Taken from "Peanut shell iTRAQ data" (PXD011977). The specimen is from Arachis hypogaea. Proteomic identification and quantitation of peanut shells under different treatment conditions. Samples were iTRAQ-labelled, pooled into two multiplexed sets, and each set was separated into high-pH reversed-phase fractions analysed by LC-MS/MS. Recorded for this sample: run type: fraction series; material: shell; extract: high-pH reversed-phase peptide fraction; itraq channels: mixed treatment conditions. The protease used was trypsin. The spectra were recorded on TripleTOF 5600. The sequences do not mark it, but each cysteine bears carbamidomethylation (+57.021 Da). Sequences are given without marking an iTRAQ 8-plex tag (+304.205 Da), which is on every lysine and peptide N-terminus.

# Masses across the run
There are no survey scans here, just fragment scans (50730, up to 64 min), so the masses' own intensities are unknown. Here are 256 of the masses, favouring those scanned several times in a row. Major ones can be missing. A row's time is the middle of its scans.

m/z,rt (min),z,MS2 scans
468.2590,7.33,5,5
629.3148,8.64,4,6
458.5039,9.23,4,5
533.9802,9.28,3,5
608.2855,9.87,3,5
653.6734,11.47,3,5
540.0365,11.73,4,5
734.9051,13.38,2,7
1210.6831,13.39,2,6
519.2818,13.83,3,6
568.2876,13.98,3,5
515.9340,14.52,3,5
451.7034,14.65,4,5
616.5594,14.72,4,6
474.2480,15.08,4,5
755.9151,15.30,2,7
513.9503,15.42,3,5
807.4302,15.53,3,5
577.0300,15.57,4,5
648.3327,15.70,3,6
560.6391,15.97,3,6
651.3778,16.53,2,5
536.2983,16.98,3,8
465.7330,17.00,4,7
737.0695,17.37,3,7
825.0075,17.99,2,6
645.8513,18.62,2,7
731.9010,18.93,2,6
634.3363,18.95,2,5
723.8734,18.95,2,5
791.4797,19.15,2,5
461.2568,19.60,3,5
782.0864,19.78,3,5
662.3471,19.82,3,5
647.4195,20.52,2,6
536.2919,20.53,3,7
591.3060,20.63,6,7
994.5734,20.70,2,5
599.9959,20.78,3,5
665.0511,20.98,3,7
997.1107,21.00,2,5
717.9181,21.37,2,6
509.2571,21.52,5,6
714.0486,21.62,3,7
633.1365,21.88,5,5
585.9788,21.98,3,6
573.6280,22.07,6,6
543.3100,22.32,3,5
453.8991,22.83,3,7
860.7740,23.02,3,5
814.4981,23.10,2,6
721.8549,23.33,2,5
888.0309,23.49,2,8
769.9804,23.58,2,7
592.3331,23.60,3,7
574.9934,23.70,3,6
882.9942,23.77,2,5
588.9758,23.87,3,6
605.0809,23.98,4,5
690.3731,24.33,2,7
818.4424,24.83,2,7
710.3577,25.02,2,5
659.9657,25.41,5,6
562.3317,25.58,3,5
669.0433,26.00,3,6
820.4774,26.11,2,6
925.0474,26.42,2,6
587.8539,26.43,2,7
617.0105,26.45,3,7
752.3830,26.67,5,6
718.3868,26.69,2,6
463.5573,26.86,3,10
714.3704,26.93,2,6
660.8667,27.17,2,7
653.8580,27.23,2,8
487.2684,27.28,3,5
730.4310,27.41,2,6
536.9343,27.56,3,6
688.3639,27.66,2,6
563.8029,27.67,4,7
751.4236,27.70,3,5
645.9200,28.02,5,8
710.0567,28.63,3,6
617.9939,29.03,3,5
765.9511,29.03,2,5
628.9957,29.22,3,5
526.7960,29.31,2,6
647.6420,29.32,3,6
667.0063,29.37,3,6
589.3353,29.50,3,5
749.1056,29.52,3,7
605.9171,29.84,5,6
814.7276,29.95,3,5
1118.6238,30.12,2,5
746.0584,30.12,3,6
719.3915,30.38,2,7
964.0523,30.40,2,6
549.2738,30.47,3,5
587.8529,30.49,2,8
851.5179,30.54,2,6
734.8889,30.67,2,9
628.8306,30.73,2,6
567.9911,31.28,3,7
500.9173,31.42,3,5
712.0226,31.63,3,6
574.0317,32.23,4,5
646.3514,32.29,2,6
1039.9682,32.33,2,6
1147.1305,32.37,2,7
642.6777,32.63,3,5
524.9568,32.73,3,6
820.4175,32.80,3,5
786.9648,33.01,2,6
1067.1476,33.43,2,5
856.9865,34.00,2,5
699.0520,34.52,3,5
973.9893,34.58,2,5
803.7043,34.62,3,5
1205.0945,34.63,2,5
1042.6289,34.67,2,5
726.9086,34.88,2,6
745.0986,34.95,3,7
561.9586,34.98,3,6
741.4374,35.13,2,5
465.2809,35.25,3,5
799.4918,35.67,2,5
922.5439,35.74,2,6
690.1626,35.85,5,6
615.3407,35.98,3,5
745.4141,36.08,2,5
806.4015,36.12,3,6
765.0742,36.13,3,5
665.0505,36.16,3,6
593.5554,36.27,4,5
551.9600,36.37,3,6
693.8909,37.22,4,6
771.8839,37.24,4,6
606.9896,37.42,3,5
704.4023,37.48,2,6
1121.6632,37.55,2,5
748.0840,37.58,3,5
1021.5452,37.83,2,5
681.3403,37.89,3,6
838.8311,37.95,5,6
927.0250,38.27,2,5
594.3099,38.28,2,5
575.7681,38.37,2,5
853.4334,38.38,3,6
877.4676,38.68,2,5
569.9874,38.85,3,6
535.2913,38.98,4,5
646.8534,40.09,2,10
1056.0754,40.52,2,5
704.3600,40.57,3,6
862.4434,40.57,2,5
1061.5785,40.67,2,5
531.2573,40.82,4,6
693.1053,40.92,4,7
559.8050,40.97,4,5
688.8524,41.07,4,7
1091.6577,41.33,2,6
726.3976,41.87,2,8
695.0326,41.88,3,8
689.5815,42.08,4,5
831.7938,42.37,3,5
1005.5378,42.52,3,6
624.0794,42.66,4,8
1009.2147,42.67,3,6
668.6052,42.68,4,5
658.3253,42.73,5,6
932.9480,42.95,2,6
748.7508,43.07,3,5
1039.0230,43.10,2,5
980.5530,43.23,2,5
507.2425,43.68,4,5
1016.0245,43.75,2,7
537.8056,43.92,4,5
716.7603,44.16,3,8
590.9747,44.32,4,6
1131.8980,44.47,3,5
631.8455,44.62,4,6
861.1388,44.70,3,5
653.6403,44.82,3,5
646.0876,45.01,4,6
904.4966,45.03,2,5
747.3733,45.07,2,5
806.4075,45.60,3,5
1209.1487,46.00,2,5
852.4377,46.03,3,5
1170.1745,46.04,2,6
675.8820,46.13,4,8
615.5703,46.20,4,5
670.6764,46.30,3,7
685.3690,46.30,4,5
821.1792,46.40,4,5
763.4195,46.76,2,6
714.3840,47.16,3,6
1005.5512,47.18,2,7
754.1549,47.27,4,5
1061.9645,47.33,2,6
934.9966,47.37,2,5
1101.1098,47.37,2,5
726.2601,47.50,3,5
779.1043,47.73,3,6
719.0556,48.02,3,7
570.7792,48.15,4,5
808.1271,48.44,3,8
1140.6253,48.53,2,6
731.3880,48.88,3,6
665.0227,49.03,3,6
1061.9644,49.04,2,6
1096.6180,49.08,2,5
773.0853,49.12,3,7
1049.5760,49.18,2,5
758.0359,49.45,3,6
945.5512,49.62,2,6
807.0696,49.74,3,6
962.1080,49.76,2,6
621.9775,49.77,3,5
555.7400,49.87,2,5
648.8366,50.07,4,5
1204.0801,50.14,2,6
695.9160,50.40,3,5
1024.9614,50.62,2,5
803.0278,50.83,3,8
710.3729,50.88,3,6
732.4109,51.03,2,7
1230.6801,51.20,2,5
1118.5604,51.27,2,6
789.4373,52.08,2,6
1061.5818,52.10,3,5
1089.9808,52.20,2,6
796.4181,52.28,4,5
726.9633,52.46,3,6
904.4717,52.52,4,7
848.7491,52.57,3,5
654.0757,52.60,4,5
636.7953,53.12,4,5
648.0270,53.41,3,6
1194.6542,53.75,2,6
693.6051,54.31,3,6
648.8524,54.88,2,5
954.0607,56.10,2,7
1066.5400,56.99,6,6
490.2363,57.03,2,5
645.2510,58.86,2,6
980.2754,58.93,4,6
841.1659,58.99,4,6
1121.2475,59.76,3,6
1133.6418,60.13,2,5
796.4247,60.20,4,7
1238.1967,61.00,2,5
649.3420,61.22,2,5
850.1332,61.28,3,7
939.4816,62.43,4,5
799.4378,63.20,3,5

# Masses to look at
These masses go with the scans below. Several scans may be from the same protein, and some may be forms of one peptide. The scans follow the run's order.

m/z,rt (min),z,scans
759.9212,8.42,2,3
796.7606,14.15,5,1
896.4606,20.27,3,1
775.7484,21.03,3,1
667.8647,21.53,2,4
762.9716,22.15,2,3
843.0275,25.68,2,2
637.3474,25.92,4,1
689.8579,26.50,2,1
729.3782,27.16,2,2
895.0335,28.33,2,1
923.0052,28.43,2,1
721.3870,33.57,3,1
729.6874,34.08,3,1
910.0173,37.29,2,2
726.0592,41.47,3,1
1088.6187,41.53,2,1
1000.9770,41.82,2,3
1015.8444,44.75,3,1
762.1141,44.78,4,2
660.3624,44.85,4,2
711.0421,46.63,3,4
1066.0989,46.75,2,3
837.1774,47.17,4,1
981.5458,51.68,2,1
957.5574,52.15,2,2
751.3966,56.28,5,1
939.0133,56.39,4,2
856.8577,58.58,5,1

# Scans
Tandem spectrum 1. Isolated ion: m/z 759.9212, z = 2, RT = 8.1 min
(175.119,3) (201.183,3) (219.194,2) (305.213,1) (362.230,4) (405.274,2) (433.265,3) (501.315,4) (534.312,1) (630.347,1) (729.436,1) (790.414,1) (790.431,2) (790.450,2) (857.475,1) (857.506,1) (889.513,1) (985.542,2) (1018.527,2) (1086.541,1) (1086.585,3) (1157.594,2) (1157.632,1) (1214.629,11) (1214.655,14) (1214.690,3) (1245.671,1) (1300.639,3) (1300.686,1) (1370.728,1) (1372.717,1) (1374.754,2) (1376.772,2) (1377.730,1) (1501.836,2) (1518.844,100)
Peak identities:
| m/z | ion |
|---|---|
| 175.12 | y1 |
| 305.21 | cleaved tag |
| 362.23 | b1 |
| 405.27 | a2 |
| 433.27 | b2 |
| 501.32 | y4 |
| 534.31 | b3 |
| 630.35 | y5 |
| 729.44 | y6 |
| 790.43 | b5 |
| 857.48 | y7 |
| 889.51 | b6 |
| 985.54 | y8 |
| 1018.53 | b7 |
| 1086.59 | y9 |
| 1157.63 | y10 |
| 1245.67 | b9 |
| 1518.84 | parent |
Best candidate: GATQQVEVQVR
Assignment confidence: firm, 99%
From: aspartate--tRNA ligase (Ahy_A06g030553, A0A445CWQ9)

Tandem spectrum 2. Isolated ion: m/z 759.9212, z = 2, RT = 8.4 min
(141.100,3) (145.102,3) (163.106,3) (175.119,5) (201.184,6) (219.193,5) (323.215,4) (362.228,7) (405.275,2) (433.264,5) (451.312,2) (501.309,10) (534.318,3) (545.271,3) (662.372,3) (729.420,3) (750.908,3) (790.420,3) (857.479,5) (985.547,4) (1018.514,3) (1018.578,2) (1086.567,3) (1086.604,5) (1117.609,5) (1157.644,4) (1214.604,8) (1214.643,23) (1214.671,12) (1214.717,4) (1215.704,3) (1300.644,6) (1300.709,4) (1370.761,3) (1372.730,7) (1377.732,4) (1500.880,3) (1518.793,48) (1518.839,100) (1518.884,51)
Same precursor as scan 1 and at about the same time. Shared peaks include scan 1's b5, y1, y4, y6, y7, y8, y9 and y10.
Peak identities:
| m/z | ion |
|---|---|
| 175.12 | y1 |
| 362.23 | b1 |
| 405.28 | a2 |
| 433.26 | b2 |
| 501.31 | y4 |
| 534.32 | b3 |
| 662.37 | b4 |
| 729.42 | y6 |
| 750.91 | parent-H2O²⁺ |
| 790.42 | b5 |
| 857.48 | y7 |
| 985.55 | y8 |
| 1086.60 | y9 |
| 1117.61 | b8 |
| 1157.64 | y10 |
| 1518.84 | parent |
Best candidate: GATQQVEVQVR
Assignment confidence: firm, 99%
From: aspartate--tRNA ligase (Ahy_A06g030553, A0A445CWQ9)

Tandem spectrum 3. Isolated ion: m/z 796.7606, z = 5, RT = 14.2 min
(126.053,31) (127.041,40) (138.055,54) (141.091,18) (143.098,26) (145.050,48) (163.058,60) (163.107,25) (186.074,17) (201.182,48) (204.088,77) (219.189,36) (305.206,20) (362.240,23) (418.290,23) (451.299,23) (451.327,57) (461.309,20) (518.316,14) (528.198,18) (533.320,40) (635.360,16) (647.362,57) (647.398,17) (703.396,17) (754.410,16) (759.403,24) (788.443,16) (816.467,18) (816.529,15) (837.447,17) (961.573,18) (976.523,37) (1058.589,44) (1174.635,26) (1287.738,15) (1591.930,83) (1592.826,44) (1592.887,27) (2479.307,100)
Peak identities:
| m/z | ion |
|---|---|
| 138.06 | HexNAc fragment |
| 186.07 | HexNAc-H2O |
| 204.09 | HexNAc |
| 362.24 | b1 |
| 451.33 | y1 |
| 461.31 | b2 |
| 518.32 | b3 |
| 528.20 | Hex2HexNAc |
| 647.36 | b4 |
| 703.40 | y3 |
| 759.40 | Y0³⁺ |
| 976.52 | y5 |
| 2479.31 | Y1 |
Best candidate: GVGEPLN(HexNAc2Hex8)ETVCIHDK at M+1
Assignment confidence: good, 90%
From: Alpha-mannosidase (Ahy_B08g089041, A0A444XWI3)

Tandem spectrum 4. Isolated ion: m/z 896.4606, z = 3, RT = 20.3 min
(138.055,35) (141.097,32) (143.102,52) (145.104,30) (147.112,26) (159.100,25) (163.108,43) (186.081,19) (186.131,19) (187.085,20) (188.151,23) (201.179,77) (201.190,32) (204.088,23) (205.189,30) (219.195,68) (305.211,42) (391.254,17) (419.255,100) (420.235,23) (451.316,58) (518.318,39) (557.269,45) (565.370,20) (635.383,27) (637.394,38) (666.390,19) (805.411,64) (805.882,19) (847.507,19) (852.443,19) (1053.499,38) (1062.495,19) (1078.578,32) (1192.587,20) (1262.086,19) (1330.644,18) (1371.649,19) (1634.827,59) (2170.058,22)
Peak identities:
| m/z | ion |
|---|---|
| 391.25 | a1 |
| 419.26 | b1 |
| 451.32 | y1 |
| 518.32 | b2 |
| 565.37 | y2 |
| 637.39 | a3 |
| 805.41 | b11²⁺ |
| 1053.50 | b16-NH3²⁺ |
| 1078.58 | y7 |
| 1634.83 | y12 |
| 2170.06 | y16 |
Best candidate: NVFWSN(deam)GREVDEPTADNK
Assignment confidence: tentative, 50%
From: Allene oxide synthase (Ahy_A03g016596, A0A445E3T0), if the peptide is right

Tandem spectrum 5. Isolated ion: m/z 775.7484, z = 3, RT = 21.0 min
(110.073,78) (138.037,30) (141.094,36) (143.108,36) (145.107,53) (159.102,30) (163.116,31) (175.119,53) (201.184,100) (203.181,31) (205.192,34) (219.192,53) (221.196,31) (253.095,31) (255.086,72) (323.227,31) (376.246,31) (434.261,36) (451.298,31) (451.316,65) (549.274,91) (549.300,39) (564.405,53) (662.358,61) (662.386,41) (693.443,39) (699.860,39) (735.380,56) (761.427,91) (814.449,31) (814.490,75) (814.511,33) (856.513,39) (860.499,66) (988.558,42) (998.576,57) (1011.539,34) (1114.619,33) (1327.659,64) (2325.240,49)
Peak identities:
| m/z | ion |
|---|---|
| 110.07 | imm. H |
| 434.26 | b1 |
| 451.32 | y1 |
| 549.27 | b2 |
| 564.41 | y2 |
| 662.36 | b3 |
| 693.44 | y3 |
| 699.86 | b10²⁺ |
| 735.38 | b11²⁺ |
| 761.43 | b4 |
| 856.51 | y4 |
| 860.50 | b5 |
| 988.56 | b6 |
| 998.58 | y6 |
| 1327.66 | b9 |
| 2325.24 | parent |
Best candidate: EDLVVQSHDAAYEIK
Assignment confidence: firm, 99%
From: Allene oxide synthase (Ahy_A03g016596, A0A445E3T0)

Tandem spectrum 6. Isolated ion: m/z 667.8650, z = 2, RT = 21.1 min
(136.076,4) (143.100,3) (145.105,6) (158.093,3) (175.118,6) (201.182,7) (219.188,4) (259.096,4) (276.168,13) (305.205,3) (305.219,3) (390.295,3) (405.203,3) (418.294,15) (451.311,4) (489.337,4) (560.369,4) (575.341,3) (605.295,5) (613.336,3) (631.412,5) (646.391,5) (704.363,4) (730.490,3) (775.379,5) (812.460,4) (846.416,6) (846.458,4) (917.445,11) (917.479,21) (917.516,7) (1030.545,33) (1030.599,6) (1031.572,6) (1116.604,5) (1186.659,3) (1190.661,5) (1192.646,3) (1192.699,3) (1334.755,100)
Peak identities:
| m/z | ion |
|---|---|
| 158.09 | y1-NH3 |
| 175.12 | y1 |
| 276.17 | y2 |
| 390.30 | a1 |
| 405.20 | y3 |
| 418.29 | b1 |
| 489.34 | b2 |
| 560.37 | b3 |
| 605.30 | y5 |
| 631.41 | b4 |
| 704.36 | y6 |
| 730.49 | b5 |
| 775.38 | y7 |
| 846.42 | y8 |
| 917.48 | y9 |
Best candidate: IAAAVAEETR
Assignment confidence: firm, 99%
From: fumarate hydratase (Ahy_B01g053249, A0A445ARD2)

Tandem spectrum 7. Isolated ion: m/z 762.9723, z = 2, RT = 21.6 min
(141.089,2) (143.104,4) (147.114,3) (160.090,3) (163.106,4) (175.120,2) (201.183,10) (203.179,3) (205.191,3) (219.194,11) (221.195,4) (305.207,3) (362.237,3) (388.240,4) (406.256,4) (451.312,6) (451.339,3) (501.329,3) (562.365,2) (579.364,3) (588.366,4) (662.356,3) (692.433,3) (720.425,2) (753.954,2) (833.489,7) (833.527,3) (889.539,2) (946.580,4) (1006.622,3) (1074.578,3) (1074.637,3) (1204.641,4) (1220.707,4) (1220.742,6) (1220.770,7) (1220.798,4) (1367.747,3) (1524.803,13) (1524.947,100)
Peak identities:
| m/z | ion |
|---|---|
| 406.26 | b1 |
| 451.31 | y1 |
| 501.33 | b2-H2O |
| 579.36 | y2 |
| 588.37 | b3-H2O |
| 720.43 | b4 |
| 833.49 | b5 |
| 946.58 | b6 |
| 1006.62 | y6 |
| 1074.64 | b7 |
| 1524.95 | parent |
Best candidate: TLSNLIQK
Assignment confidence: good, 90%
From: Glycosyltransferase (Ahy_B09g094602, A0A444XBR7)

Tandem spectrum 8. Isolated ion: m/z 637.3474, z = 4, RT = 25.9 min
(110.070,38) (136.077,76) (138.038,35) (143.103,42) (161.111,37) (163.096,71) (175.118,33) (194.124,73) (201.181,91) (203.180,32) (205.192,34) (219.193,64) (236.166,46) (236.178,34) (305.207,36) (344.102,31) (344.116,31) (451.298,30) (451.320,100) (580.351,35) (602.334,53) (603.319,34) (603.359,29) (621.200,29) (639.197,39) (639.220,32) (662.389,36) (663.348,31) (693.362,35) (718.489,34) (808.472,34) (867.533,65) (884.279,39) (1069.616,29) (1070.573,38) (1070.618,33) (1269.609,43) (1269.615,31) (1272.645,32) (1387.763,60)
Peak identities: -
Best candidate: no confident match

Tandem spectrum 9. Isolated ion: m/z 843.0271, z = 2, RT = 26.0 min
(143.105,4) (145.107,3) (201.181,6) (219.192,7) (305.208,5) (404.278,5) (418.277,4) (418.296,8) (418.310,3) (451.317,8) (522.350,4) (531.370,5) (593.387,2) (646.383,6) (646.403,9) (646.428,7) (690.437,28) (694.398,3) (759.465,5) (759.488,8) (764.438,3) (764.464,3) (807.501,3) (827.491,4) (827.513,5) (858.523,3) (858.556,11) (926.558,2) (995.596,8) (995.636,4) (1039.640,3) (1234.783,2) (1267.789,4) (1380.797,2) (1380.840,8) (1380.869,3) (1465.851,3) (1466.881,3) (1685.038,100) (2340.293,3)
Peak identities:
| m/z | ion |
|---|---|
| 418.30 | b1 |
| 451.32 | y1 |
| 522.35 | y2 |
| 531.37 | b2 |
| 593.39 | y3 |
| 646.40 | b3 |
| 690.44 | y4 |
| 759.49 | b4 |
| 827.51 | y5 |
| 858.56 | b5 |
| 926.56 | y6 |
| 995.64 | b6 |
| 1039.64 | y7 |
| 1267.79 | y9 |
| 1685.04 | parent |
Best candidate: LLDIVHPAAK
Assignment confidence: firm, 99%
From: 3-hydroxy-3-methylglutaryl coenzyme A reductase (Ahy_A07g031576, A0A445C4E1)

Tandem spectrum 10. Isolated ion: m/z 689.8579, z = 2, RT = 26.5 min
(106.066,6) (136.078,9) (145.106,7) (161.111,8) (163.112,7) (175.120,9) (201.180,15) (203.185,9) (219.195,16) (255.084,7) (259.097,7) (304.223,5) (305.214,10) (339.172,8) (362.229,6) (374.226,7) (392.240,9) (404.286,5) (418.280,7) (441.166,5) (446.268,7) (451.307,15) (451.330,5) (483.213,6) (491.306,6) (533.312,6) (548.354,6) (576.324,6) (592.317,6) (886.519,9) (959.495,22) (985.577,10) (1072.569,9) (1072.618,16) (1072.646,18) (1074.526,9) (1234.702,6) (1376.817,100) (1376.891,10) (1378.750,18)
Peak identities:
| m/z | ion |
|---|---|
| 175.12 | y1 |
| 305.21 | cleaved tag |
| 404.29 | b1 |
| 446.27 | y4 |
| 576.32 | b3 |
| 1378.75 | parent |
Best candidate: VGDLEDAISR
Assignment confidence: good, 85%
From: AAA+ ATPase domain-containing protein (Ahy_A09g044176, A0A445BJM4)

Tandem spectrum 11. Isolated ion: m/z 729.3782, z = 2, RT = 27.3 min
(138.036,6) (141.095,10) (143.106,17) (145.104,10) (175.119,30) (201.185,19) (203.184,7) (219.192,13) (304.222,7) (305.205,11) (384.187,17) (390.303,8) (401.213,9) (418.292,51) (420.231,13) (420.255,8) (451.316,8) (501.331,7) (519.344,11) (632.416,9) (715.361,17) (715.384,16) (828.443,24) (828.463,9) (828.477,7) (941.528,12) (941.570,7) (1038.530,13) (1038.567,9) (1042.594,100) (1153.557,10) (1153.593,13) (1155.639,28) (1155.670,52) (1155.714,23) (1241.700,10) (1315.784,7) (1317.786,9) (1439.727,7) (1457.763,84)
Peak identities:
| m/z | ion |
|---|---|
| 175.12 | y1 |
| 1038.53 | y9 |
Best candidate: DVSGLVNMYR
Assignment confidence: tentative, 60%
From: Alpha-galactosidase (Ahy_A03g010637, A0A445DN10), if the peptide is right

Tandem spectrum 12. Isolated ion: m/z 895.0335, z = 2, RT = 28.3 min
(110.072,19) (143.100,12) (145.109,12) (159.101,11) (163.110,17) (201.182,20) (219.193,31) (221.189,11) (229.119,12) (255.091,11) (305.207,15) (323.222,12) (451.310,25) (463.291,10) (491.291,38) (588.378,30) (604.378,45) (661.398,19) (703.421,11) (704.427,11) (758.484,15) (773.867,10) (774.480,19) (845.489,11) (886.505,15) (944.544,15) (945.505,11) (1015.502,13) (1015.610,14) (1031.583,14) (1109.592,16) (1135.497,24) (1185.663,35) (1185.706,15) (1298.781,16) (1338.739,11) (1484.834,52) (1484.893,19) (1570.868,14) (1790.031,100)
Peak identities:
| m/z | ion |
|---|---|
| 110.07 | imm. H |
| 463.29 | a1 |
| 491.29 | b1 |
| 588.38 | y2 |
| 604.38 | b2 |
| 661.40 | b3 |
| 758.48 | y4 |
| 774.48 | b4 |
| 944.54 | y6 |
| 1031.58 | b7 |
| 1185.71 | y9 |
| 1298.78 | y10 |
| 1338.74 | b10 |
Best candidate: WIGLAGEGLHK
Assignment confidence: firm, 99%
From: Allene oxide synthase (Ahy_A03g016596, A0A445E3T0)

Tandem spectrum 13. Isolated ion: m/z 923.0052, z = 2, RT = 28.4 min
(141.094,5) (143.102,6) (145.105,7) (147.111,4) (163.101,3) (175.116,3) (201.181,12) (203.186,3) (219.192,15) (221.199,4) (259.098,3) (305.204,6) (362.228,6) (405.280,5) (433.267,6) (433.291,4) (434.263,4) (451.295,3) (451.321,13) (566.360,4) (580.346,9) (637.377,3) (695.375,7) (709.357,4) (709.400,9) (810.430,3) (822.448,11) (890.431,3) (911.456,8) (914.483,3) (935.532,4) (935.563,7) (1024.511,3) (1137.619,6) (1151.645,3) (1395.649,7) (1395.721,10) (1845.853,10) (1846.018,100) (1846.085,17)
Peak identities:
| m/z | ion |
|---|---|
| 405.28 | a1 |
| 433.27 | b1 |
| 451.32 | y1 |
| 709.40 | y3 |
| 911.46 | y5 |
| 914.48 | parent-NH3²⁺ |
| 1395.72 | y9-NH3 |
Best candidate: QLM(ox)QLSDEEK
Assignment confidence: good, 90%
From: Uncharacterized protein (Ahy_A03g012056, A0A445DSG3)

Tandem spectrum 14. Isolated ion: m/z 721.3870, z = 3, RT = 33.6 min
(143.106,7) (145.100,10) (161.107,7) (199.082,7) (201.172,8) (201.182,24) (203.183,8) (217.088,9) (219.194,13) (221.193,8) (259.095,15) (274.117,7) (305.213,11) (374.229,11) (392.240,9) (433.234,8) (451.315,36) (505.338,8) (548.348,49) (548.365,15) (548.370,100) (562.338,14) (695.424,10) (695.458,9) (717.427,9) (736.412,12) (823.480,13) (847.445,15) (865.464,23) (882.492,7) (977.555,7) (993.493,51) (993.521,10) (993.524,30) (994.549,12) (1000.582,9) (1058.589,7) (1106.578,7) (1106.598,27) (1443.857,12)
Peak identities:
| m/z | ion |
|---|---|
| 305.21 | cleaved tag |
| 392.24 | b1 |
| 451.32 | y1 |
| 505.34 | b2 |
| 548.37 | y2 |
| 736.41 | b5 |
| 847.45 | b6-NH3 |
Best candidate: SLGSSQQIFSGAFPK
Assignment confidence: good, 90%
From: Alpha-mannosidase (Ahy_B08g089041, A0A444XWI3)

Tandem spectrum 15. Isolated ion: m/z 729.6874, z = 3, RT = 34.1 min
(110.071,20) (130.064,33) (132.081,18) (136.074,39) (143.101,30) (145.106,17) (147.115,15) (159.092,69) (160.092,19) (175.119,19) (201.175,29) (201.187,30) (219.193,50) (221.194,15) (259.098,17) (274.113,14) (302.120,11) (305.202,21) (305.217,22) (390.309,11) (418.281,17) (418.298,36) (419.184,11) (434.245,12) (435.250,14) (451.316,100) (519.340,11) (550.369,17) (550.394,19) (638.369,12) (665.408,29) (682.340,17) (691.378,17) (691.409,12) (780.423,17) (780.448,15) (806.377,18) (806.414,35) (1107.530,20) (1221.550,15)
Peak identities:
| m/z | ion |
|---|---|
| 159.09 | imm. W |
| 390.31 | a1 |
| 418.30 | b1 |
| 451.32 | y1 |
| 519.34 | b2 |
| 550.39 | y2 |
| 665.41 | y3 |
| 682.34 | y8-H2O²⁺ |
| 780.45 | y4 |
| 806.38 | y10²⁺ |
| 806.41 | b5 |
| 1107.53 | b7 |
| 1221.55 | b8 |
Best candidate: ITGDDWDNWDDVK
Assignment confidence: firm, 99%
From: Alpha-galactosidase (Ahy_A03g010637, A0A445DN10)

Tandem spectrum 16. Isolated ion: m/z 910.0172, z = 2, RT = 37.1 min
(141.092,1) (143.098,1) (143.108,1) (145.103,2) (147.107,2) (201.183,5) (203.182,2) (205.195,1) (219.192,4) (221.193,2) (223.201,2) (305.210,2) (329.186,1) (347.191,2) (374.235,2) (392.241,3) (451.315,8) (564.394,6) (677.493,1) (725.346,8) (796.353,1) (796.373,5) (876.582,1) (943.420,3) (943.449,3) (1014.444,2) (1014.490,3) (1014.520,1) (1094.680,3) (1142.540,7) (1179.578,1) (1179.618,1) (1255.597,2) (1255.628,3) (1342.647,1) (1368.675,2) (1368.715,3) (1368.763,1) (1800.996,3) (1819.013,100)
Peak identities:
| m/z | ion |
|---|---|
| 392.24 | b1 |
| 451.32 | y1 |
| 564.39 | y2 |
| 677.49 | y3 |
| 725.35 | b4 |
| 796.37 | b5 |
| 876.58 | y5 |
| 943.45 | b6 |
| 1014.49 | b7 |
| 1094.68 | y7 |
| 1142.54 | b8 |
| 1255.63 | b9 |
| 1368.72 | b10 |
| 1819.01 | parent |
Best candidate: SSMDAFAQILK
Assignment confidence: firm, 99%
From: ADP,ATP carrier protein (Ahy_A08g040348, A0A445BYZ0)

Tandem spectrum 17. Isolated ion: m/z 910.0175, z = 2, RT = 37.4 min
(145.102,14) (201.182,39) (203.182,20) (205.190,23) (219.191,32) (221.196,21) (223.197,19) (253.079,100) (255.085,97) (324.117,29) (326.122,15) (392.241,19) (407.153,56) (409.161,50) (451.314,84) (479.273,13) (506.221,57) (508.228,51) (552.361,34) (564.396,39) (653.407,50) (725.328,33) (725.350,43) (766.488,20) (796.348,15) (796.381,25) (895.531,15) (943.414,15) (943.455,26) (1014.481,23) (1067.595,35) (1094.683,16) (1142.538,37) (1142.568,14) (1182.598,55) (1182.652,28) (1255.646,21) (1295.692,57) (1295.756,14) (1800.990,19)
The same precursor as scan 16 and at about the same time. The peaks in common include scan 16's b5, b6, b7, b8, b9, y1, y2 and y7.
Peak identities:
| m/z | ion |
|---|---|
| 392.24 | b1 |
| 451.31 | y1 |
| 479.27 | b2 |
| 564.40 | y2 |
| 725.35 | b4 |
| 796.38 | b5 |
| 943.46 | b6 |
| 1014.48 | b7 |
| 1094.68 | y7 |
| 1142.54 | b8 |
| 1255.65 | b9 |
Best candidate: SSMDAFAQILK
Assignment confidence: firm, 99%
From: ADP,ATP carrier protein (Ahy_A08g040348, A0A445BYZ0)

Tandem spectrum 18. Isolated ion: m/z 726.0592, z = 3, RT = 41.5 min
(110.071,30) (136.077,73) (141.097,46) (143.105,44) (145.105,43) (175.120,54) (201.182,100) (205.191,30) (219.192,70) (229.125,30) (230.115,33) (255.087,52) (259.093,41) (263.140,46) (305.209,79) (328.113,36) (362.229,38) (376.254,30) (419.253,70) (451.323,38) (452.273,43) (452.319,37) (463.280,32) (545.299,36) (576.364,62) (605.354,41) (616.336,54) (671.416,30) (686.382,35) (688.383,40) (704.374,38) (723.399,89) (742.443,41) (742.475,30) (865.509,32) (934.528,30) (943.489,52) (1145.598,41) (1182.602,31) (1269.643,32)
Peak identities:
| m/z | ion |
|---|---|
| 175.12 | y1 |
| 305.21 | cleaved tag |
| 362.23 | b1 |
| 463.28 | b2 |
| 576.36 | b3 |
| 671.42 | y6 |
| 723.40 | b4 |
Best candidate: GTLM(ox)IASPDDLAAIQALR
Assignment confidence: good, 90%
From: ER membrane protein complex subunit 1 (Ahy_A10g048168, A0A445B4I2)

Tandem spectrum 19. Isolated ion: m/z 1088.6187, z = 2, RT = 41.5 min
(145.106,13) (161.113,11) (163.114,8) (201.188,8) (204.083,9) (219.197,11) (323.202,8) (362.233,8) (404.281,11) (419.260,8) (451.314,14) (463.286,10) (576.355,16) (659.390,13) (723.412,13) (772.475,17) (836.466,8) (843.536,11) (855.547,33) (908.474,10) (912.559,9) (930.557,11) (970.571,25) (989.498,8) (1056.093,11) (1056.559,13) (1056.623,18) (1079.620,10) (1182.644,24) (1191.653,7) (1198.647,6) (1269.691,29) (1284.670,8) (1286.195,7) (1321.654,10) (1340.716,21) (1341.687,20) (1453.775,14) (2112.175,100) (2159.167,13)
The same neutral mass as scan 18, in a different charge state and at about the same time. Recurring here: scan 18's b1, b2, b3 and b4.
Peak identities:
| m/z | ion |
|---|---|
| 362.23 | b1 |
| 463.29 | b2 |
| 576.36 | b3 |
| 723.41 | b4 |
| 855.55 | y8 |
| 930.56 | b7-CH4SO |
| 970.57 | y9 |
| 1182.64 | y11 |
| 1269.69 | y12 |
| 1321.65 | b10 |
| 1340.72 | y13 |
| 1453.78 | y14 |
Best candidate: GTLM(ox)IASPDDLAAIQALR
Assignment confidence: firm, 99%
From: ER membrane protein complex subunit 1 (Ahy_A10g048168, A0A445B4I2)

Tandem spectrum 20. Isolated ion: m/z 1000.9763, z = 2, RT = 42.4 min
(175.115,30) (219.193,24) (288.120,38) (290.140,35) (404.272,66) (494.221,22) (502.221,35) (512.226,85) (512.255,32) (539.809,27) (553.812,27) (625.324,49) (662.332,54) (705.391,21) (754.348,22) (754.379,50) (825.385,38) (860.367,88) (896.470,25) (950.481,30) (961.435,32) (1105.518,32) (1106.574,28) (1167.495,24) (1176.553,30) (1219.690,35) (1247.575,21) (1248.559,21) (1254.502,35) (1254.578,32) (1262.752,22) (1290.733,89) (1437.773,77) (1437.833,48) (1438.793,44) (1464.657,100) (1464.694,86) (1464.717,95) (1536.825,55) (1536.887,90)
Peak identities:
| m/z | ion |
|---|---|
| 512.26 | y4 |
| 625.32 | y5 |
| 754.38 | y6 |
| 1247.58 | b8 |
Best candidate: TFSNMCTTEISYSR
Assignment confidence: tentative, 60%
From: Histone-lysine N-methyltransferase (Ahy_A06g030107, A0A445CV90), if the peptide is right

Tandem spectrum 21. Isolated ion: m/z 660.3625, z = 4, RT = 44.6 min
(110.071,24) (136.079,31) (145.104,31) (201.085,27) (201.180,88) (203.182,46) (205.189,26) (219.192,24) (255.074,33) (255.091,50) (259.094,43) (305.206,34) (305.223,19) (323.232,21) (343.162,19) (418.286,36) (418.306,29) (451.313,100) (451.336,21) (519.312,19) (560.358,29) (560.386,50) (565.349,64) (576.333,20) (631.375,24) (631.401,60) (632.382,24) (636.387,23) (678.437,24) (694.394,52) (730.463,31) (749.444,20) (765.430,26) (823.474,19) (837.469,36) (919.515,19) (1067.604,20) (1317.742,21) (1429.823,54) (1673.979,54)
Relative to scan 6, this peptide measures about 1303.71 Da heavier. The peaks in common include that scan's b1, b3 and b4.
Peak identities:
| m/z | ion |
|---|---|
| 418.29 | b1 |
| 451.31 | y1 |
| 560.36 | b3 |
| 565.35 | y2 |
| 631.40 | b4 |
| 694.39 | y3 |
| 730.46 | b5 |
| 765.43 | y4 |
| 837.47 | b13²⁺ |
| 1429.82 | b11 |
Best candidate: IAAAVAEETRLPFVTAENK
Assignment confidence: good, 90%
From: fumarate hydratase (Ahy_B01g053249, A0A445ARD2)

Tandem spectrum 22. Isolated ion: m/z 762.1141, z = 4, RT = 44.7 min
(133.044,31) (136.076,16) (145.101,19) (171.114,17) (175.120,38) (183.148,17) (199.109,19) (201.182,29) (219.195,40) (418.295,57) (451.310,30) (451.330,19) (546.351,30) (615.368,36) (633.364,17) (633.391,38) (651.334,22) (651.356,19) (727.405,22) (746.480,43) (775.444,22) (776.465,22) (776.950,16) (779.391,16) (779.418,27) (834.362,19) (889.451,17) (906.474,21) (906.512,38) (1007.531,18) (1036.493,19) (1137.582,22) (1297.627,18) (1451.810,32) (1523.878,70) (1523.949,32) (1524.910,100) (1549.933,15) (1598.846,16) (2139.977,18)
Peak identities:
| m/z | ion |
|---|---|
| 133.04 | imm. C(cam) |
| 175.12 | y1 |
| 418.30 | b1 |
| 546.35 | b2 |
| 615.37 | b3-H2O |
| 633.39 | b3 |
| 651.36 | y5 |
| 746.48 | b4 |
| 779.42 | y6 |
| 889.45 | y7-H2O |
| 906.51 | b5 |
| 1036.49 | y8 |
| 1137.58 | y9 |
| 2139.98 | y18 |
Best candidate: IQSLCPTITGNVCCTEQQFDTLR
Assignment confidence: good, 90%
From: SSD domain-containing protein (Ahy_B07g088955, A0A444YG35)

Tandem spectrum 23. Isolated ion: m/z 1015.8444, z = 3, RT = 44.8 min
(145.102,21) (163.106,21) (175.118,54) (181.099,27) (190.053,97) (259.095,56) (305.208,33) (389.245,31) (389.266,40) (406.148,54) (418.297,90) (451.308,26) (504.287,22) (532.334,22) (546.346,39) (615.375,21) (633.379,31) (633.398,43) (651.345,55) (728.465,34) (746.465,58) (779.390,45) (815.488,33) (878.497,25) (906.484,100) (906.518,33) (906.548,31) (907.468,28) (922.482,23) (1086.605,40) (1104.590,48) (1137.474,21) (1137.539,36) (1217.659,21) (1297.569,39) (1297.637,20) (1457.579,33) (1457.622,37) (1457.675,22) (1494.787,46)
Same neutral mass as scan 22, in a different charge state and at about the same time. Shared peaks include scan 22's b1, b2, b3, b4, b5, y1 and y5.
Peak identities:
| m/z | ion |
|---|---|
| 175.12 | y1 |
| 305.21 | cleaved tag |
| 389.25 | y3 |
| 418.30 | b1 |
| 504.29 | y4 |
| 546.35 | b2 |
| 615.38 | b3-H2O |
| 633.38 | b3 |
| 651.35 | y5 |
| 728.47 | b4-H2O |
| 746.47 | b4 |
| 779.39 | y6 |
| 878.50 | a5 |
| 906.52 | b5 |
| 907.47 | y7 |
| 1086.61 | b7-H2O |
| 1104.59 | b7 |
| 1137.54 | y9 |
| 1217.66 | b8 |
| 1297.57 | y10 |
| 1457.62 | y11 |
Best candidate: IQSLCPTITGNVCCTEQQFDTLR
Assignment confidence: firm, 99%
From: SSD domain-containing protein (Ahy_B07g088955, A0A444YG35)

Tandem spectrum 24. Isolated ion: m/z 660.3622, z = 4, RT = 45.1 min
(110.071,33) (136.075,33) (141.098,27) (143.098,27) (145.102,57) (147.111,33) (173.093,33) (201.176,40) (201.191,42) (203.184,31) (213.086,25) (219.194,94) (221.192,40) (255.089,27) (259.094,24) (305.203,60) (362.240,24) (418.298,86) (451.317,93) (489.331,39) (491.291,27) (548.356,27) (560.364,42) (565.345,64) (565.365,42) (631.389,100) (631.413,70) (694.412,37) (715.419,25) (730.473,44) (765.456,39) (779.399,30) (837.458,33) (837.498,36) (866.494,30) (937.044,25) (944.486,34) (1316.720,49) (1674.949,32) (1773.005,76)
The same precursor as scan 21 and at about the same time. Shared peaks include scan 21's b3, b4, b5 and y1.
Peak identities:
| m/z | ion |
|---|---|
| 418.30 | b1 |
| 451.32 | y1 |
| 489.33 | b2 |
| 560.36 | b3 |
| 565.37 | y2 |
| 631.41 | b4 |
| 694.41 | y3 |
| 715.42 | b11²⁺ |
| 730.47 | b5 |
| 866.49 | y5 |
| 1773.01 | b14 |
Best candidate: IAAAVAEETRLPFVTAENK
Assignment confidence: firm, 99%
From: fumarate hydratase (Ahy_B01g053249, A0A445ARD2)

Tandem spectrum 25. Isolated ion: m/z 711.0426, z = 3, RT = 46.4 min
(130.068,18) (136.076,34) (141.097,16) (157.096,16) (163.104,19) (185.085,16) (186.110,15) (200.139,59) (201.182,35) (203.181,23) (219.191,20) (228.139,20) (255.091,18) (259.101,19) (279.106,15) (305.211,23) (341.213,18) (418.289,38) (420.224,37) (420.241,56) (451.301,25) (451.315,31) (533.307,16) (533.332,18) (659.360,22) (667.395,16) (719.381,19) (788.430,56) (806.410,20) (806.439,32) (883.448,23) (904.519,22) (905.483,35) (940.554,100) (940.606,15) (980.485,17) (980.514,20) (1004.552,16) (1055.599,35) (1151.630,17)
Peak identities:
| m/z | ion |
|---|---|
| 305.21 | cleaved tag |
| 420.24 | b1 |
| 451.32 | y1 |
| 533.33 | b2 |
| 667.40 | y3 |
| 788.43 | b4-H2O |
| 806.44 | b4 |
| 980.51 | y6 |
| 1004.55 | b6 |
| 1151.63 | b7 |
Best candidate: DLWSVVFPSESEK
Assignment confidence: firm, 99%
From: ER membrane protein complex subunit 1 (Ahy_A10g048168, A0A445B4I2)

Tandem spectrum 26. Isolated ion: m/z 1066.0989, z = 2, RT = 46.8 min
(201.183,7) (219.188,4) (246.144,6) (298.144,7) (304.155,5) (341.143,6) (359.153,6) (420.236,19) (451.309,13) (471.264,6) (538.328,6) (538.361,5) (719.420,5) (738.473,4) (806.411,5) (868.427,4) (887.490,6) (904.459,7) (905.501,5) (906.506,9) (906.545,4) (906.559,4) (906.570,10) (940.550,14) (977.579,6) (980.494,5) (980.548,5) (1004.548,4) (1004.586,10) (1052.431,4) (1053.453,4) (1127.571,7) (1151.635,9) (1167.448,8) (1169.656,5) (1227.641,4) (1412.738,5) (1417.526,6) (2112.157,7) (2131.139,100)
Same neutral mass as scan 25, in a different charge state and at about the same time. The peaks in common include scan 25's b1, b7, y1 and y6.
Peak identities:
| m/z | ion |
|---|---|
| 420.24 | b1 |
| 451.31 | y1 |
| 887.49 | b5-H2O |
| 905.50 | b5 |
| 980.49 | y6 |
| 1004.59 | b6 |
| 1127.57 | y7 |
| 1151.64 | b7 |
| 1412.74 | y10 |
| 2131.14 | parent |
Best candidate: DLWSVVFPSESEK
Assignment confidence: good, 90%
From: ER membrane protein complex subunit 1 (Ahy_A10g048168, A0A445B4I2)

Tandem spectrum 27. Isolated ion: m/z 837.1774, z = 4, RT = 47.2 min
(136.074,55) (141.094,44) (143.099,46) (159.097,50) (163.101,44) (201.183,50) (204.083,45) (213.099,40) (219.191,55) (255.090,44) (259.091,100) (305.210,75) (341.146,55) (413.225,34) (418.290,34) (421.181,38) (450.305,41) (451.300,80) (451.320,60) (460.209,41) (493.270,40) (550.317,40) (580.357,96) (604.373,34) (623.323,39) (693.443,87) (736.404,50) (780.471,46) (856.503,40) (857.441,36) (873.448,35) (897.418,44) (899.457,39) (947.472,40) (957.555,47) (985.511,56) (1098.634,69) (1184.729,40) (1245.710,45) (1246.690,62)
Peak identities:
| m/z | ion |
|---|---|
| 136.07 | imm. Y |
| 305.21 | cleaved tag |
| 341.15 | int. PDGA |
| 418.29 | b1 |
| 421.18 | int. EGPH |
| 451.32 | y1 |
| 493.27 | b6²⁺ |
| 580.36 | y2 |
| 693.44 | y3 |
| 856.50 | y4 |
| 873.45 | b14²⁺ |
| 1098.63 | b7 |
| 1245.71 | b8 |
Best candidate: LEGPHFIFPGGGTMFPDGAEQYIEK
Assignment confidence: good, 90%
From: Methyltransferase (Ahy_B02g058066, A0A445ADS3)

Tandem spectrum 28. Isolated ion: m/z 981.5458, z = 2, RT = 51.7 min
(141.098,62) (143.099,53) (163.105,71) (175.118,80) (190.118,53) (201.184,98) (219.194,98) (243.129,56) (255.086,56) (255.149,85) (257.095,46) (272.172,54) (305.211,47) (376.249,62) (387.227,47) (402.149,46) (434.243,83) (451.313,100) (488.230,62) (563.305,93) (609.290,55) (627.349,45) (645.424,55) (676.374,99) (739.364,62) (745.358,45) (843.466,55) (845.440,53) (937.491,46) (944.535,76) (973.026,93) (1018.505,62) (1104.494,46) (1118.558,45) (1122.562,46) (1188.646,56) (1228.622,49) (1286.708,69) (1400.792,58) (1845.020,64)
Peak identities:
| m/z | ion |
|---|---|
| 175.12 | y1 |
| 255.15 | y2-NH3 |
| 272.17 | y2 |
| 305.21 | cleaved tag |
| 563.31 | b2 |
| 627.35 | y5 |
| 676.37 | b3 |
| 944.54 | y8 |
| 973.03 | parent-NH3²⁺ |
| 1188.65 | b8 |
| 1286.71 | y11 |
Best candidate: EEINEVVAFLQNPR
Assignment confidence: firm, 99%
From: AAA+ ATPase domain-containing protein (Ahy_A09g044176, A0A445BJM4)

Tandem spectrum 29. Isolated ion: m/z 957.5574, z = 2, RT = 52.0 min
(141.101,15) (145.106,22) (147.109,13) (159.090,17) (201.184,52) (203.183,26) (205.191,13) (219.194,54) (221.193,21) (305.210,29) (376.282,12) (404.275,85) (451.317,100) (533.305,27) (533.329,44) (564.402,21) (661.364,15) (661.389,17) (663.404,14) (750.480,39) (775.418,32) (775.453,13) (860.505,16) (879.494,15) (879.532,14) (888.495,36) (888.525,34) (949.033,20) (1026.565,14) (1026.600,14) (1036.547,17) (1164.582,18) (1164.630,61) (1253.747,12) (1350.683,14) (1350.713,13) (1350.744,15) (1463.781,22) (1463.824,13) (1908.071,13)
Peak identities:
| m/z | ion |
|---|---|
| 159.09 | imm. W |
| 305.21 | cleaved tag |
| 376.28 | a1 |
| 404.28 | b1 |
| 451.32 | y1 |
| 533.33 | b2 |
| 564.40 | y2 |
| 661.39 | b3 |
| 750.48 | y3 |
| 775.42 | b4 |
| 879.53 | y4 |
| 888.50 | b5 |
| 949.03 | parent-NH3²⁺ |
| 1026.60 | y5 |
| 1164.63 | b7 |
| 1350.71 | b8 |
| 1463.78 | b9 |
Best candidate: VEQNLFEWLK
Assignment confidence: firm, 99%
From: ER membrane protein complex subunit 1 (Ahy_A10g048168, A0A445B4I2)

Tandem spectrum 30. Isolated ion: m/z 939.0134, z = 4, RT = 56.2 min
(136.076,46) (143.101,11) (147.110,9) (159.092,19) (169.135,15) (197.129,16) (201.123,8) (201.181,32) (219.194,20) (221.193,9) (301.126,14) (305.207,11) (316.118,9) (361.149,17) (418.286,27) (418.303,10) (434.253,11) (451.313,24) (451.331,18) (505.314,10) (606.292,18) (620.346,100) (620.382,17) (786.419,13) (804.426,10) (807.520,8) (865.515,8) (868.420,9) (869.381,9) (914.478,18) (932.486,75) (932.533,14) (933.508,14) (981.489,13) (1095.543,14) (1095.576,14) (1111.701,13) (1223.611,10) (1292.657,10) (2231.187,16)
Peak identities:
| m/z | ion |
|---|---|
| 136.08 | imm. Y |
| 159.09 | imm. W |
| 201.12 | int. SI |
| 301.13 | int. WN |
| 305.21 | cleaved tag |
| 418.30 | b1 |
| 451.31 | y1 |
| 505.31 | b2 |
| 620.35 | b3 |
| 786.42 | b5-H2O |
| 804.43 | b5 |
| 865.52 | y9²⁺ |
| 914.48 | b6-H2O |
| 932.49 | b6 |
| 1095.58 | b7 |
| 1111.70 | y4 |
| 1223.61 | b8 |
| 1292.66 | b9-H2O |
| 2231.19 | y13 |
Best candidate: LSDPSQYQSIVDAEWNIIYDKLDK
Assignment confidence: good, 90%
From: 3-hydroxy-3-methylglutaryl coenzyme A reductase (Ahy_A07g031576, A0A445C4E1)

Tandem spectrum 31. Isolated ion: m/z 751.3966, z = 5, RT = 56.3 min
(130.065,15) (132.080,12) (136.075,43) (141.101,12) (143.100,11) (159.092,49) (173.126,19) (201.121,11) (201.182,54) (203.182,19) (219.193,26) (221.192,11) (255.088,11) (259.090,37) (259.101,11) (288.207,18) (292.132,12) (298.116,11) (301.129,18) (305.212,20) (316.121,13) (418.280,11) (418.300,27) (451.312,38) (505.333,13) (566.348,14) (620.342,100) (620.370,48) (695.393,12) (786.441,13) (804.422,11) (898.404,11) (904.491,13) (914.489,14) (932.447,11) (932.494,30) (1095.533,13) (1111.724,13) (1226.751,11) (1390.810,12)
Same neutral mass as scan 30, at another charge and at about the same time. Recurring here: that scan's b1, b6, y1 and y4.
Peak identities:
| m/z | ion |
|---|---|
| 136.08 | imm. Y |
| 159.09 | imm. W |
| 305.21 | cleaved tag |
| 418.30 | b1 |
| 451.31 | y1 |
| 505.33 | b2 |
| 566.35 | y2 |
| 786.44 | b5-H2O |
| 914.49 | b6-H2O |
| 932.49 | b6 |
| 1111.72 | y4 |
| 1226.75 | y5 |
Best candidate: LSDPSQYQSIVDAEWNIIYDKLDK
Assignment confidence: good, 90%
From: 3-hydroxy-3-methylglutaryl coenzyme A reductase (Ahy_A07g031576, A0A445C4E1)

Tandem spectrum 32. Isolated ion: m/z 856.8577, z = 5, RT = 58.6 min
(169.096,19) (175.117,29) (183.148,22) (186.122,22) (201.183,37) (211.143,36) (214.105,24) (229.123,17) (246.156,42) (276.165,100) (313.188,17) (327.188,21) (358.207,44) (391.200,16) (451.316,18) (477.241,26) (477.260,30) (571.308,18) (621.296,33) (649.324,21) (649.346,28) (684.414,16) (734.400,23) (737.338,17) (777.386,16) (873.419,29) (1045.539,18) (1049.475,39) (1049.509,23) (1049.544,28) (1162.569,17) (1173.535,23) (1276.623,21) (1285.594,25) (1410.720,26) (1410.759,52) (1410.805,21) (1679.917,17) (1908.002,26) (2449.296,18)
Peak identities:
| m/z | ion |
|---|---|
| 169.10 | int. PA |
| 175.12 | y1 |
| 183.15 | int. PL-CO |
| 211.14 | int. PL |
| 276.17 | y2 |
| 313.19 | int. VVN |
| 391.20 | y3 |
| 477.26 | b2 |
| 621.30 | y5 |
| 649.35 | b4 |
| 734.40 | y6 |
| 873.42 | b7-H2O |
| 1049.51 | y9 |
| 1162.57 | y10 |
| 1276.62 | y11 |
| 1410.76 | b9 |
| 1679.92 | b12 |
| 1908.00 | b14 |
| 2449.30 | b20 |
Best candidate: GDTAQGGSKPATLDTGAVVNVPLFVNIGEEIMVDTR
Assignment confidence: good, 90%
From: Elongation factor P (Ahy_B04g071471, A0A444ZKS3)

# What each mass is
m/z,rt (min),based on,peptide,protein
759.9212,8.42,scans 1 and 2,GATQQVEVQVR,aspartate--tRNA ligase (A0A445CWQ9)
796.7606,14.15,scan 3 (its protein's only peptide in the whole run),GVGEPLN(HexNAc2Hex8)ETVCIHDK at M+1,Alpha-mannosidase (A0A444XWI3) (rests on one peptide)
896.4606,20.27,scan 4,NVFWSN(deam)GREVDEPTADNK (only a guess),"Allene oxide synthase (A0A445E3T0), if the peptide is right"
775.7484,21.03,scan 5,EDLVVQSHDAAYEIK,Allene oxide synthase (A0A445E3T0)
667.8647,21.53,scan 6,IAAAVAEETR,fumarate hydratase (A0A445ARD2)
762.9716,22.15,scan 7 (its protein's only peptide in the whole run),TLSNLIQK,Glycosyltransferase (A0A444XBR7) (rests on one peptide)
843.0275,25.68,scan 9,LLDIVHPAAK,3-hydroxy-3-methylglutaryl coenzyme A reductase (A0A445C4E1)
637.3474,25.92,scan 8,unknown,-
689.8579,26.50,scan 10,VGDLEDAISR,AAA+ ATPase domain-containing protein (A0A445BJM4)
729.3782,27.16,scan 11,DVSGLVNMYR (uncertain),"Alpha-galactosidase (A0A445DN10), if the peptide is right"
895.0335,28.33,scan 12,WIGLAGEGLHK,Allene oxide synthase (A0A445E3T0)
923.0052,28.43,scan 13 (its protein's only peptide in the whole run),QLM(ox)QLSDEEK,Uncharacterized protein (A0A445DSG3) (rests on one peptide)
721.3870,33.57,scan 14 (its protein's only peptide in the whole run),SLGSSQQIFSGAFPK,Alpha-mannosidase (A0A444XWI3) (rests on one peptide)
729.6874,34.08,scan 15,ITGDDWDNWDDVK,Alpha-galactosidase (A0A445DN10)
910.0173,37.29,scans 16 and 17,SSMDAFAQILK,"ADP,ATP carrier protein (A0A445BYZ0)"
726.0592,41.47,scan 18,GTLM(ox)IASPDDLAAIQALR,ER membrane protein complex subunit 1 (A0A445B4I2)
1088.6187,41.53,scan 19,GTLM(ox)IASPDDLAAIQALR,ER membrane protein complex subunit 1 (A0A445B4I2)
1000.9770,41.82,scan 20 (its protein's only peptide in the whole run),TFSNMCTTEISYSR (uncertain),"Histone-lysine N-methyltransferase (A0A445CV90), if the peptide is right (rests on one peptide)"
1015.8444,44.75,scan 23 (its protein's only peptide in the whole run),IQSLCPTITGNVCCTEQQFDTLR,SSD domain-containing protein (A0A444YG35) (rests on one peptide)
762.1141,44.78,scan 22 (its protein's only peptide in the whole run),IQSLCPTITGNVCCTEQQFDTLR,SSD domain-containing protein (A0A444YG35) (rests on one peptide)
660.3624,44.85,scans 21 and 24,IAAAVAEETRLPFVTAENK,fumarate hydratase (A0A445ARD2)
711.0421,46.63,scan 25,DLWSVVFPSESEK,ER membrane protein complex subunit 1 (A0A445B4I2)
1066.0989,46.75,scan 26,DLWSVVFPSESEK,ER membrane protein complex subunit 1 (A0A445B4I2)
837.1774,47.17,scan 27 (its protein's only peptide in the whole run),LEGPHFIFPGGGTMFPDGAEQYIEK,Methyltransferase (A0A445ADS3) (rests on one peptide)
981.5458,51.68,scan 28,EEINEVVAFLQNPR,AAA+ ATPase domain-containing protein (A0A445BJM4)
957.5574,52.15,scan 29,VEQNLFEWLK,ER membrane protein complex subunit 1 (A0A445B4I2)
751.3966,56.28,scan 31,LSDPSQYQSIVDAEWNIIYDKLDK,3-hydroxy-3-methylglutaryl coenzyme A reductase (A0A445C4E1)
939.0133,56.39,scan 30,LSDPSQYQSIVDAEWNIIYDKLDK,3-hydroxy-3-methylglutaryl coenzyme A reductase (A0A445C4E1)
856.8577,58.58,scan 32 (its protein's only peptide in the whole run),GDTAQGGSKPATLDTGAVVNVPLFVNIGEEIMVDTR,Elongation factor P (A0A444ZKS3) (rests on one peptide)

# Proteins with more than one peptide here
- Scans 3 and 14: 2 peptides of Alpha-mannosidase (Ahy_B08g089041, A0A444XWI3). These scans cover residues 267-281 and 864-878 of its 1055 residues.
- Scans 5 and 12: 2 peptides of Allene oxide synthase (Ahy_A03g016596, A0A445E3T0). These scans cover residues 301-311 and 362-376 of its 483 residues. Scan 4 may belong here too.
- Scans 6, 21 and 24: 2 peptides of fumarate hydratase (Ahy_B01g053249, A0A445ARD2). These scans cover residues 279-297 of its 497 residues.
- Scans 9, 30 and 31: 2 peptides of 3-hydroxy-3-methylglutaryl coenzyme A reductase (Ahy_A07g031576, A0A445C4E1). These scans cover residues 703-712 and 892-915 of its 1195 residues.
- Scans 10 and 28: 2 peptides of AAA+ ATPase domain-containing protein (Ahy_A09g044176, A0A445BJM4). These scans cover residues 252-261 and 763-776 of its 1284 residues.
- Scans 18, 19, 25, 26 and 29: 3 peptides of ER membrane protein complex subunit 1 (Ahy_A10g048168, A0A445B4I2). These scans cover residues 433-442, 450-467 and 663-675 of its 981 residues.